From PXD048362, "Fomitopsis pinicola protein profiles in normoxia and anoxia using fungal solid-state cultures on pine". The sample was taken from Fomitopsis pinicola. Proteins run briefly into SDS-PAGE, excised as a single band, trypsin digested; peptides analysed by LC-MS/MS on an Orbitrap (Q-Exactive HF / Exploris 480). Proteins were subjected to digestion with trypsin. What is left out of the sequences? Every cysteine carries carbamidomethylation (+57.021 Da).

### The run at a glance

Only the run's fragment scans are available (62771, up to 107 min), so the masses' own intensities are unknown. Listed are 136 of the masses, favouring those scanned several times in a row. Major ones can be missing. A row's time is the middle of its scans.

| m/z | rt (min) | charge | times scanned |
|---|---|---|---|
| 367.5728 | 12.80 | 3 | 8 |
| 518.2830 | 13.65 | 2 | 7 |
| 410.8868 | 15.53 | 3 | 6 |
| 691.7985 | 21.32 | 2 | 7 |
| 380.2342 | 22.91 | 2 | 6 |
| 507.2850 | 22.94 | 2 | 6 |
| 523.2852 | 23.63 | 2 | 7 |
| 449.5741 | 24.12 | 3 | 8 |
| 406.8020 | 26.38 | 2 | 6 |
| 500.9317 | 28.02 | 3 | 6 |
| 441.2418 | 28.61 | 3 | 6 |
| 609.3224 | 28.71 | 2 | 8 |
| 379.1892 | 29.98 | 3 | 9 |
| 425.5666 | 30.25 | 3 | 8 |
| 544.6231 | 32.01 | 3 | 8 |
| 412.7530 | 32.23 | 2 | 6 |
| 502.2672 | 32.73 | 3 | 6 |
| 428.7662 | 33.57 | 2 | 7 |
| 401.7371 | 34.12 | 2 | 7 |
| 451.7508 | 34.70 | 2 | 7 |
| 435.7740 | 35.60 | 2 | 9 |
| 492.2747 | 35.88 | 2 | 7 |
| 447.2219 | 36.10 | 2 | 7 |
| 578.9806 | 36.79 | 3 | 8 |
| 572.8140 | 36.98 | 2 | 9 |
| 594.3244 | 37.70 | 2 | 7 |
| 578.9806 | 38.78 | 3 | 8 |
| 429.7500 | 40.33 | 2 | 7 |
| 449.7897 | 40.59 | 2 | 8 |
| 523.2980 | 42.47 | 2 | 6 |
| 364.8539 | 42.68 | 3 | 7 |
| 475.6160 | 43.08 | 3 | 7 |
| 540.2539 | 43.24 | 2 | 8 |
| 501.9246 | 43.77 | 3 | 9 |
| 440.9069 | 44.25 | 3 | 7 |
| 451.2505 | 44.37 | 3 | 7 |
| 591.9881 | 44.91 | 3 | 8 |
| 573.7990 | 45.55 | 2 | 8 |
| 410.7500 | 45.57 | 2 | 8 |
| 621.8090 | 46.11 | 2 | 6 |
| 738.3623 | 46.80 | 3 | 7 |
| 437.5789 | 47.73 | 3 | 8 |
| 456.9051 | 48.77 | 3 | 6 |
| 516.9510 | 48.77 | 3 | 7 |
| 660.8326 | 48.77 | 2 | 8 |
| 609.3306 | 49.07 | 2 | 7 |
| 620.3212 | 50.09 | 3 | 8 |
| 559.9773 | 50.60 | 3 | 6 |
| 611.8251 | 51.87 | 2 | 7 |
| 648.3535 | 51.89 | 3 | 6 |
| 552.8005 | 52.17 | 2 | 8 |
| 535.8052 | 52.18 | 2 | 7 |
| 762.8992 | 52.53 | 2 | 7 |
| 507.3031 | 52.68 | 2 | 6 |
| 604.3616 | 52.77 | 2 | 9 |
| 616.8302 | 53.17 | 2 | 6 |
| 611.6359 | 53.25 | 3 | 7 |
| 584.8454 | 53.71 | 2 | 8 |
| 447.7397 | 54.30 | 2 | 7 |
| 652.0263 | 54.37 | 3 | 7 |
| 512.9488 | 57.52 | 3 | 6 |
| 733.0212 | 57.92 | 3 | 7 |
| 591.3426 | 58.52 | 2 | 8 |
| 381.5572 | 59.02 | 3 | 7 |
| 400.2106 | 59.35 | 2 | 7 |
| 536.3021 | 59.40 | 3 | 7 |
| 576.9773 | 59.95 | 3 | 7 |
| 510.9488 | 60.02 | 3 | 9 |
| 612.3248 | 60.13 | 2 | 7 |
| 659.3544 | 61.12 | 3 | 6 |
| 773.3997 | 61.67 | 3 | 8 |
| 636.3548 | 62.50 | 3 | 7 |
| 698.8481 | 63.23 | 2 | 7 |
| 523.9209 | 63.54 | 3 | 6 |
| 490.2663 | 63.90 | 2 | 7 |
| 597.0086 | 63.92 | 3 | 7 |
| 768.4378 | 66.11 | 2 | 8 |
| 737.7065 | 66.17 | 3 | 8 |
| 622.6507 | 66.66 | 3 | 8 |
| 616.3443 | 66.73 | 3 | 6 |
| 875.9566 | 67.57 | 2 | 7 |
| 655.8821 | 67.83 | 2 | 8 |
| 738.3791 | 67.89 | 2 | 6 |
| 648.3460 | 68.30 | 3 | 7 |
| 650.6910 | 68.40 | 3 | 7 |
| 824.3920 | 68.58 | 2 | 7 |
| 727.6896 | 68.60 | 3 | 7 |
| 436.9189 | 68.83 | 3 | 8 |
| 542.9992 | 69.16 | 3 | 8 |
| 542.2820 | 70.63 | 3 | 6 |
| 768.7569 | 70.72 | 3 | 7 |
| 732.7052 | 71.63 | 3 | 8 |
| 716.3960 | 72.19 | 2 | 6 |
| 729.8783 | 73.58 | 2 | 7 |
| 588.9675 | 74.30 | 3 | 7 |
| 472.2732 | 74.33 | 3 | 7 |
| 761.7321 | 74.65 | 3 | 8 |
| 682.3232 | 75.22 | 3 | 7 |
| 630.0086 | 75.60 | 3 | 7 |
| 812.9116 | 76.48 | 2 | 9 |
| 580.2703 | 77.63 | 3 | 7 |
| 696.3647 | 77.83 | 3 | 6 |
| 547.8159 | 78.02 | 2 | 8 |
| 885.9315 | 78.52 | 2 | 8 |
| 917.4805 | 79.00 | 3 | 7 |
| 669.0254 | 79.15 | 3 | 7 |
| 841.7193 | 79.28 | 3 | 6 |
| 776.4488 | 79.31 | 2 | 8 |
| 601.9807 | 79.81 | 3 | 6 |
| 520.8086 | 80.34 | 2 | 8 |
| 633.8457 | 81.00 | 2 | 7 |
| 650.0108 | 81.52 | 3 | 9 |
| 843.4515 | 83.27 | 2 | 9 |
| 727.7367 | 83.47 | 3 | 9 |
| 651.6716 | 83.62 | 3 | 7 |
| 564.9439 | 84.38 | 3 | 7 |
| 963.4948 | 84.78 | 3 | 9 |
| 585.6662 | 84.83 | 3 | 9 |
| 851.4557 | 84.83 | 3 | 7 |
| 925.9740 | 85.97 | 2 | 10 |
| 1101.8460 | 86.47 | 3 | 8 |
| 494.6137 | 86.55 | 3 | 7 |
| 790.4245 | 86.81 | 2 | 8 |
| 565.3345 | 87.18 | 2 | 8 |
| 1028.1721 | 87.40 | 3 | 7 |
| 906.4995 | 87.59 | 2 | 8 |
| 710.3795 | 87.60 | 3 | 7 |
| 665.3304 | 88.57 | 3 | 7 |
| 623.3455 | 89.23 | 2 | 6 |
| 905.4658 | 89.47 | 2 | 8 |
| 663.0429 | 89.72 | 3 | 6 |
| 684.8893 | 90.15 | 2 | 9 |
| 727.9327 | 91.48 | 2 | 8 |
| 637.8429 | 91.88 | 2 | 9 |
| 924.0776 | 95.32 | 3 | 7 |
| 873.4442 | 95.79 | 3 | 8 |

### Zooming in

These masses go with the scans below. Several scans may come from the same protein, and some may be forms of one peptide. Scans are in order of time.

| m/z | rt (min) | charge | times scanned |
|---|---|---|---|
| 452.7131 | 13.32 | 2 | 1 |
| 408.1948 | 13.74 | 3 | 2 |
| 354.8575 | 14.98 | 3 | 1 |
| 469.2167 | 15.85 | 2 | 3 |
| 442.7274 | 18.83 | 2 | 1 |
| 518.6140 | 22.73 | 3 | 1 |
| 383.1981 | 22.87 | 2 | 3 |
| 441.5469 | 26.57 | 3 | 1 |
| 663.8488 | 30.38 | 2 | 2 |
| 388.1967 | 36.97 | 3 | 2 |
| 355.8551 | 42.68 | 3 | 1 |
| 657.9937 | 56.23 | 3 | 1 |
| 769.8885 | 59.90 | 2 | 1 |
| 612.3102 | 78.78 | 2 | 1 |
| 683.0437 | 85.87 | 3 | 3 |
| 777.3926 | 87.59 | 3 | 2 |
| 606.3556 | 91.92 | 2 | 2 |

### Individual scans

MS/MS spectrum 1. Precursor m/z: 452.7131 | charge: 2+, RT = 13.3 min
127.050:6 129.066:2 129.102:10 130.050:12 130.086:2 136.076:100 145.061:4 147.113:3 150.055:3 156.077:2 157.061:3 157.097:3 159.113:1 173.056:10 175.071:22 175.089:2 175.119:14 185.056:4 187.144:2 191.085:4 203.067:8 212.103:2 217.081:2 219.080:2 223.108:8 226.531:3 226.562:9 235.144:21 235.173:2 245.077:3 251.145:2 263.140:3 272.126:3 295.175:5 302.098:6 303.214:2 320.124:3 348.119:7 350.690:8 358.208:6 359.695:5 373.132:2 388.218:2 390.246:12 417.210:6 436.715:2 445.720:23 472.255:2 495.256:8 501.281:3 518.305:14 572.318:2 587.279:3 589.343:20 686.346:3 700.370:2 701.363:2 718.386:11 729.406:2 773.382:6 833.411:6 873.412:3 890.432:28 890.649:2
Annotated peaks:
* 147.113 = y1
* 358.208 = y3
* 472.255 = y4
* 587.279 = y5
* 686.346 = y6
* 773.382 = y7
* 219.080 = b2
* 129.102 = y1-18
* 130.086 = y1-17
* 191.085 = a2
Candidate: MSVDNPNK, fairly high, 90%
Source protein: glutamate--tRNA ligase (FOMPIDRAFT_1025810, S8DS14, Fomitopsis schrenkii)

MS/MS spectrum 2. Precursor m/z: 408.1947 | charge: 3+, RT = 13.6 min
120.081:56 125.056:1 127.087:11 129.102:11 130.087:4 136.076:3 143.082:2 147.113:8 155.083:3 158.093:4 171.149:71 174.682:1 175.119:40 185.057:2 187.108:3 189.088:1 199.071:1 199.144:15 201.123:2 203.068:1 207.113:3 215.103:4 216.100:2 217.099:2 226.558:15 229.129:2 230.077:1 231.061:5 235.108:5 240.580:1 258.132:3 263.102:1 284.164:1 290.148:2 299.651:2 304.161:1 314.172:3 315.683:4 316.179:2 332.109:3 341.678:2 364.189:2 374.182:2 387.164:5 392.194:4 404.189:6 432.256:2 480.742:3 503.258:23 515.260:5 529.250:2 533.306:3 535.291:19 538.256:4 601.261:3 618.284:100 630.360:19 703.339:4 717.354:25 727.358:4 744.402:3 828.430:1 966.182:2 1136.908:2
Annotated peaks:
* 175.119 = y1
* 304.161 = y2
* 432.256 = y3
* 533.306 = y4
* 630.360 = y5
* 315.683 = y5^2
* 744.402 = y6
* 480.742 = y8^2
* 538.256 = y9^2
* 263.102 = b2
* 158.093 = y1-17
* 364.189 = y6-17^2
* 828.430 = y7-17
* 529.250 = y9-18^2
* 235.108 = a2
* 332.109 = internal DDT
* 120.081 = F immonium
Candidate: FDDTNPTKER, high, 99%
Source protein: glutamate--tRNA ligase (FOMPIDRAFT_1025810, S8DS14, Fomitopsis schrenkii)

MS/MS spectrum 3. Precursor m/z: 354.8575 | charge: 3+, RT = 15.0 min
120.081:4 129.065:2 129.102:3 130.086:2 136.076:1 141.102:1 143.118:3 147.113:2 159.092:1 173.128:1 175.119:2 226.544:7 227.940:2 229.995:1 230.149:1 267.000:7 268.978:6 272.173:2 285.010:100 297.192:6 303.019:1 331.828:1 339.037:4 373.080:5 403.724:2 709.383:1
Annotated peaks:
* 147.113 = y1
* 709.383 = y6
* 403.724 = y7^2
* 129.065 = b2
* 129.102 = y1-18
* 130.086 = y1-17
* 120.081 = F immonium
Candidate: GAGAPADFTKK, fairly high, 90%
Source protein: glutamate--tRNA ligase (FOMPIDRAFT_1025810, S8DS14, Fomitopsis schrenkii)

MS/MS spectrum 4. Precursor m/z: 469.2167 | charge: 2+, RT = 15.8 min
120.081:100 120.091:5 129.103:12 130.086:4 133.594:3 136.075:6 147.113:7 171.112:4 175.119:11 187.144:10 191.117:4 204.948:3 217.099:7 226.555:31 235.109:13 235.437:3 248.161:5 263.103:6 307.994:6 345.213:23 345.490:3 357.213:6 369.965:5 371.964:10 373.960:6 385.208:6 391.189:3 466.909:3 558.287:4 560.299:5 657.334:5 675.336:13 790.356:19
Compared with scan 2, the neutral mass is about 285.14 Da lighter. Recurring here: that scan's b2. Moved by the same mass: that scan's y3 to 147.113 (y1 here), y4 to 248.161 (y2 here), y5 to 345.213 (y3 here).
Annotated peaks:
* 147.113 = y1
* 248.161 = y2
* 345.213 = y3
* 560.299 = y5
* 675.336 = y6
* 790.356 = y7
* 263.103 = b2
* 129.103 = y1-18
* 130.086 = y1-17
* 235.109 = a2
* 120.081 = F immonium
Candidate: FDDTNPTK, high, 99%
Source protein: glutamate--tRNA ligase (FOMPIDRAFT_1025810, S8DS14, Fomitopsis schrenkii)

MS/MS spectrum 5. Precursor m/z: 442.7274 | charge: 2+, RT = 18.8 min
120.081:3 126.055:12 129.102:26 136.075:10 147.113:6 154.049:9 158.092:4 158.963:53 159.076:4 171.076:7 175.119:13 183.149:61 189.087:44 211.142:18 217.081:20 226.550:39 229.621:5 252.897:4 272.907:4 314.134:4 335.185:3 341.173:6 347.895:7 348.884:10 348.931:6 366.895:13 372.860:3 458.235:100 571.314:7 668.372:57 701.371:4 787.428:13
Annotated peaks:
* 175.119 = y1
* 458.235 = y4
* 229.621 = y4^2
* 571.314 = y5
* 668.372 = y6
* 217.081 = b2
* 314.134 = b3
* 158.092 = y1-17
* 189.087 = a2
* 183.149 = internal PI-28
* 211.142 = internal PI
Candidate: SEPIPGER, fairly high, 95%
Source protein: Actin-like ATPase domain-containing protein (FOMPIDRAFT_1168206, S8DXH0, Fomitopsis schrenkii)

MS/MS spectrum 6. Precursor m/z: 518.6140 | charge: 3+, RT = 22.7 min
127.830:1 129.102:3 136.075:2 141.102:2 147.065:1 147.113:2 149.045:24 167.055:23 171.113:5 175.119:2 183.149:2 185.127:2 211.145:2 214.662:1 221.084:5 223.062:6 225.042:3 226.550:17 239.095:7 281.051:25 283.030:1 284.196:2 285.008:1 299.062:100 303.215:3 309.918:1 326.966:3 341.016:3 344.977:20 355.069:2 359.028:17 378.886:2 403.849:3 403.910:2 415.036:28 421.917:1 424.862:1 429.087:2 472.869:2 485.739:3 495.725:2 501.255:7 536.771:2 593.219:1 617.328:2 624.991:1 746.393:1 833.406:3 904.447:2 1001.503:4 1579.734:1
Annotated peaks:
* 175.119 = y1
* 303.215 = y2
* 617.328 = y5
* 746.393 = y6
* 833.406 = y7
* 904.447 = y8
* 1001.503 = y9
* 501.255 = y9^2
* 536.771 = y10^2
* 171.113 = a2
* 284.196 = a3
Candidate: TPLAVAPASEAQDKR, fairly high, 90%
Source protein: Actin-like ATPase domain-containing protein (FOMPIDRAFT_1168206, S8DXH0, Fomitopsis schrenkii)

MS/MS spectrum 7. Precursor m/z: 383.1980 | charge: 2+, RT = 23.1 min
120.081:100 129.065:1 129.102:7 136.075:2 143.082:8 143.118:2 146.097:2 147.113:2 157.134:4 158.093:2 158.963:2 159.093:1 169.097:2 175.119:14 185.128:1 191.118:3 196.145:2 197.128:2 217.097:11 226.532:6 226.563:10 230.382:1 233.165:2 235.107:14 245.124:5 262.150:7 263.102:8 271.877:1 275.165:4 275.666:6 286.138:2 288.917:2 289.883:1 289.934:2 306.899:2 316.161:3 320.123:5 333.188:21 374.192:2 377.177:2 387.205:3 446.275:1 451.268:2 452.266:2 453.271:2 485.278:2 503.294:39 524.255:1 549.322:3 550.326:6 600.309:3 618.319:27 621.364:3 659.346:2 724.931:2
Annotated peaks:
* 175.119 = y1
* 262.150 = y2
* 333.188 = y3
* 446.275 = y4
* 503.294 = y5
* 618.319 = y6
* 263.102 = b2
* 320.123 = b3
* 158.093 = y1-17
* 245.124 = y2-17
* 316.161 = y3-17
* 485.278 = y5-18
* 600.309 = y6-18
* 235.107 = a2
* 374.192 = p-18^2
* 157.134 = internal IA-28
* 185.128 = internal IA
* 286.138 = internal DGI
* 120.081 = F immonium
Candidate: FDGIASR, high, 99%
Source protein: glutamate--tRNA ligase (FOMPIDRAFT_1025810, S8DS14, Fomitopsis schrenkii)

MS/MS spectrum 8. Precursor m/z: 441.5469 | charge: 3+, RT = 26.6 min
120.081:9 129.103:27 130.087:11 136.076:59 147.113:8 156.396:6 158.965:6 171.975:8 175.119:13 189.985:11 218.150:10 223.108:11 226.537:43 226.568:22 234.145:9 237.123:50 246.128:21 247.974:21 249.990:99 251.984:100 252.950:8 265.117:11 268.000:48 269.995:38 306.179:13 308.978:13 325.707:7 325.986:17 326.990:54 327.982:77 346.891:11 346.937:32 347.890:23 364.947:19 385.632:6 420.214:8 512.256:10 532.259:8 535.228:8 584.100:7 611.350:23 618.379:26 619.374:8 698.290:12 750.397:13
Annotated peaks:
* 147.113 = y1
* 234.145 = y2
* 420.214 = y4
* 535.228 = y5
* 698.290 = y6
* 512.256 = b4
* 129.103 = y1-18
* 130.087 = y1-17
* 136.076 = Y immonium
Candidate: KGYYIYDGESK, fairly high, 90%
Source protein: glutamate--tRNA ligase (FOMPIDRAFT_1025810, S8DS14, Fomitopsis schrenkii)

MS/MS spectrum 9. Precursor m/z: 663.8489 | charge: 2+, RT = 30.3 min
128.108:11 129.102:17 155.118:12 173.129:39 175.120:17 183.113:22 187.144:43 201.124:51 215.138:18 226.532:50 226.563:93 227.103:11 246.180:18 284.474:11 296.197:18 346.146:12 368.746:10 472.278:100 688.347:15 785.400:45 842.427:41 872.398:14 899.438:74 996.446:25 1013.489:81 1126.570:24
Annotated peaks:
* 246.180 = y2
* 472.278 = y4
* 688.347 = y6
* 785.400 = y7
* 842.427 = y8
* 899.438 = y9
* 1013.489 = y10
* 1126.570 = y11
* 201.124 = b2
* 129.102 = y1-18
* 996.446 = y10-17
* 183.113 = b2-18
* 296.197 = b3-18
* 173.129 = a2
* 187.144 = internal TI-28
* 215.138 = internal TI
* 227.103 = internal EP
Candidate: VTINGGPSEPEVK, high, 99%
Source protein: glutamate--tRNA ligase (FOMPIDRAFT_1025810, S8DS14, Fomitopsis schrenkii)

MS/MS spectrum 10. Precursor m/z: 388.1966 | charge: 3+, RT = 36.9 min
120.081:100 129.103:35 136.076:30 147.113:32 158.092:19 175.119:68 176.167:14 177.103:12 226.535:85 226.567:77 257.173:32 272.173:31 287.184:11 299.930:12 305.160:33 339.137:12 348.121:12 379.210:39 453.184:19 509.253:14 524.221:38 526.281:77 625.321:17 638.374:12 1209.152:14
Annotated peaks:
* 175.119 = y1
* 379.210 = y3
* 526.281 = y4
* 339.137 = b3
* 453.184 = b4
* 524.221 = b5
* 158.092 = y1-17
* 305.160 = y2-17
* 509.253 = y4-17
* 120.081 = F immonium
Candidate: NSHNAIFGFR, high, 99%
Source protein: Actin-like ATPase domain-containing protein (FOMPIDRAFT_1168206, S8DXH0, Fomitopsis schrenkii)

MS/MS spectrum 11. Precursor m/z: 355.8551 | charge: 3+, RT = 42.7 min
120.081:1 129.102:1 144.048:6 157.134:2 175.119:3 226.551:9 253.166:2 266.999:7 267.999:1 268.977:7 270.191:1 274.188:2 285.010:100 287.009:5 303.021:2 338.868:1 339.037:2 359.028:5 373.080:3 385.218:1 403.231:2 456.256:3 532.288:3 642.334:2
Annotated peaks:
* 175.119 = y1
* 274.188 = y2
* 403.231 = y3
* 270.191 = b2
* 532.288 = b4
* 385.218 = y3-18
* 253.166 = b2-17
* 120.081 = F immonium
Candidate: LRFDMEVR, fairly high, 90%
Source protein: Actin-like ATPase domain-containing protein (FOMPIDRAFT_1168206, S8DXH0, Fomitopsis schrenkii)

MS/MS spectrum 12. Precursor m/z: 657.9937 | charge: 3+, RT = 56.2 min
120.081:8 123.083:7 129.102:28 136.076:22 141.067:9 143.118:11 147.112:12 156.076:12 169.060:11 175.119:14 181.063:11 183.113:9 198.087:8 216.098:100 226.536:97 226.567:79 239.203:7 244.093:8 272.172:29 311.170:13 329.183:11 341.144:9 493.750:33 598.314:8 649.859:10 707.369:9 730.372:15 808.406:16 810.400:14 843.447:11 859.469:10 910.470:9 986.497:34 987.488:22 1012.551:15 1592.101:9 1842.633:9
Annotated peaks:
* 147.112 = y1
* 1012.551 = y9
* 649.859 = y12^2
* 707.369 = y13^2
* 808.406 = y15^2
* 244.093 = b3
* 129.102 = y1-18
* 169.060 = b2-18
* 216.098 = a3
* 120.081 = F immonium
* 136.076 = Y immonium
Candidate: EGGLSDDSAKTQAYFALAK, fairly high, 90%
Source protein: glutamate--tRNA ligase (FOMPIDRAFT_1025810, S8DS14, Fomitopsis schrenkii)

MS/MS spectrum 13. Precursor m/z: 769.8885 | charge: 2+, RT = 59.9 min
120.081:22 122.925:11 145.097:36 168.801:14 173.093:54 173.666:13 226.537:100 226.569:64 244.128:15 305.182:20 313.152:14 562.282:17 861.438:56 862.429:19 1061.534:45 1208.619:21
Annotated peaks:
* 305.182 = y3
* 562.282 = y6
* 861.438 = y9
* 1061.534 = y11
* 1208.619 = y12
* 173.093 = b2
* 244.128 = b3
* 313.152 = b4-18
* 145.097 = a2
* 120.081 = F immonium
Candidate: TAASFSLGLEGAETGK, fairly high, 90%
Source protein: glutamate--tRNA ligase (FOMPIDRAFT_1025810, S8DS14, Fomitopsis schrenkii)

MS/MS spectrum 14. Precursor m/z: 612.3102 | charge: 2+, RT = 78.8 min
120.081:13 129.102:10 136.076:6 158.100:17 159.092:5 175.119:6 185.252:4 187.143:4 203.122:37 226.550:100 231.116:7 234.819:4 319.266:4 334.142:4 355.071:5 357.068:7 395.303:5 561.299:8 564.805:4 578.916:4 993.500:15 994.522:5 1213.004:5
Annotated peaks:
* 561.299 = y4
* 993.500 = y8
* 231.116 = b2
* 129.102 = y1-18
* 203.122 = a2
* 334.142 = internal GFE
* 120.081 = F immonium
* 159.092 = W immonium
Candidate: MVGFEVWEVK, low, 60%
Source protein: Actin-like ATPase domain-containing protein (FOMPIDRAFT_1168206, S8DXH0, Fomitopsis schrenkii), if the peptide is right

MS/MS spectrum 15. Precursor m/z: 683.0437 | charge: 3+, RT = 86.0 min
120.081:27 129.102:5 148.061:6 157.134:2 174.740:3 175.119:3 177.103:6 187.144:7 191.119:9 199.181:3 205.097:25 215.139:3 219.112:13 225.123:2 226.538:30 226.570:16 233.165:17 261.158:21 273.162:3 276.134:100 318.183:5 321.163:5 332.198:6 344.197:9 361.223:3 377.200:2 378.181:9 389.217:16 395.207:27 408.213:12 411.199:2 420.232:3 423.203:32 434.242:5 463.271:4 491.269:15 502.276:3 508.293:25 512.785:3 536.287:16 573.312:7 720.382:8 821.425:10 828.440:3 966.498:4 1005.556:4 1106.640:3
Annotated peaks:
* 175.119 = y1
* 502.276 = y5
* 573.312 = y6
* 720.382 = y7
* 821.425 = y8
* 1005.556 = y10
* 215.139 = b2
* 828.440 = b7
* 512.785 = b9-18^2
* 187.144 = a2
* 120.081 = F immonium
Candidate: TIEKENLLTALTFAANAAR, fairly high, 90%
Source protein: Actin-like ATPase domain-containing protein (FOMPIDRAFT_1168206, S8DXH0, Fomitopsis schrenkii)

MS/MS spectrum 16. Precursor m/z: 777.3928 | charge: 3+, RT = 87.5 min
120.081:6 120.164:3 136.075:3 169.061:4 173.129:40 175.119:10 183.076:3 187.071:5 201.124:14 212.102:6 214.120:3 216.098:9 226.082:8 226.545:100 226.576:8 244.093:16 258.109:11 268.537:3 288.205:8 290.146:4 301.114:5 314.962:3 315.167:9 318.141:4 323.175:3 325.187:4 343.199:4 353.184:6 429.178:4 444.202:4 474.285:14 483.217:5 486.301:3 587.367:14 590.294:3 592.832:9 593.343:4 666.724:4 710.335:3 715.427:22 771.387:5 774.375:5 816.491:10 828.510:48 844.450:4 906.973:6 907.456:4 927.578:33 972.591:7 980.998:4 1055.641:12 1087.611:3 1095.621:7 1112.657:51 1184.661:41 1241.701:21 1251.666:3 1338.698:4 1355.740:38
Annotated peaks:
* 175.119 = y1
* 290.146 = y2
* 774.375 = y8
* 771.387 = y15^2
* 187.071 = b2
* 169.061 = b2-18
* 353.184 = b4-18
* 120.081 = F immonium
Candidate: EGLAFSLATLSDHTIGGAALDDR, fairly high, 90%
Source protein: Actin-like ATPase domain-containing protein (FOMPIDRAFT_1168206, S8DXH0, Fomitopsis schrenkii)

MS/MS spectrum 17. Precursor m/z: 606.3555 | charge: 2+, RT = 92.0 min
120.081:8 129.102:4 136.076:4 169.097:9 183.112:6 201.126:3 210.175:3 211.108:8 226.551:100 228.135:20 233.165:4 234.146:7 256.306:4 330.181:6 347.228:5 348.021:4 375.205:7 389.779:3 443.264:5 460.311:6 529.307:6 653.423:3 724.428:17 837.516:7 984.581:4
Annotated peaks:
* 234.146 = y2
* 347.228 = y3
* 460.311 = y4
* 724.428 = y6
* 837.516 = y7
* 984.581 = y8
* 228.135 = b2
* 375.205 = b3
* 129.102 = y1-18
* 211.108 = b2-17
* 120.081 = F immonium
* 136.076 = Y immonium
Candidate: LNFIYTLLSK, high, 99%
Source protein: glutamate--tRNA ligase (FOMPIDRAFT_1025810, S8DS14, Fomitopsis schrenkii)

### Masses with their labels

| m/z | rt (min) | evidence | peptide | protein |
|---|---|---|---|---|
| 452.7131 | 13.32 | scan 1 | MSVDNPNK | glutamate--tRNA ligase (S8DS14) |
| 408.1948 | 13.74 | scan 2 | FDDTNPTKER | glutamate--tRNA ligase (S8DS14) |
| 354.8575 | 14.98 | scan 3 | GAGAPADFTKK | glutamate--tRNA ligase (S8DS14) |
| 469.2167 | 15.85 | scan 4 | FDDTNPTK | glutamate--tRNA ligase (S8DS14) |
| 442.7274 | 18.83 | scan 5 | SEPIPGER | Actin-like ATPase domain-containing protein (S8DXH0) |
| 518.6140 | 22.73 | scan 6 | TPLAVAPASEAQDKR | Actin-like ATPase domain-containing protein (S8DXH0) |
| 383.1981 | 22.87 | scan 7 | FDGIASR | glutamate--tRNA ligase (S8DS14) |
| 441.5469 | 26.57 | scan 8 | KGYYIYDGESK | glutamate--tRNA ligase (S8DS14) |
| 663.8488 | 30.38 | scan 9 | VTINGGPSEPEVK | glutamate--tRNA ligase (S8DS14) |
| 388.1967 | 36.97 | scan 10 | NSHNAIFGFR | Actin-like ATPase domain-containing protein (S8DXH0) |
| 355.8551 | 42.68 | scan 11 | LRFDMEVR | Actin-like ATPase domain-containing protein (S8DXH0) |
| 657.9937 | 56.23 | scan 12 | EGGLSDDSAKTQAYFALAK | glutamate--tRNA ligase (S8DS14) |
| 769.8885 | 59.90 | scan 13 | TAASFSLGLEGAETGK | glutamate--tRNA ligase (S8DS14) |
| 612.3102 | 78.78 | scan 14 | MVGFEVWEVK (uncertain) | Actin-like ATPase domain-containing protein (S8DXH0), if the peptide is right |
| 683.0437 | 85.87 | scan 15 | TIEKENLLTALTFAANAAR | Actin-like ATPase domain-containing protein (S8DXH0) |
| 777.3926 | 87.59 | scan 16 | EGLAFSLATLSDHTIGGAALDDR | Actin-like ATPase domain-containing protein (S8DXH0) |
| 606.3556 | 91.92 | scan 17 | LNFIYTLLSK | glutamate--tRNA ligase (S8DS14) |

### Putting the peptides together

- Scans 1, 2, 3, 4, 7, 8, 9, 12, 13 and 17: 10 peptides of glutamate--tRNA ligase (FOMPIDRAFT_1025810, S8DS14, Fomitopsis schrenkii). These scans cover residues 60-78, 173-188, 227-236, 295-301, 333-340, 417-426, 509-521, 671-681 and 727-737 of its 775 residues.
- Scans 5, 6, 10, 11, 15 and 16: 6 peptides of Actin-like ATPase domain-containing protein (FOMPIDRAFT_1168206, S8DXH0, Fomitopsis schrenkii). These scans cover residues 74-83, 146-153, 258-280, 295-309, 352-359 and 565-583 of its 628 residues. Scan 14 may belong here too.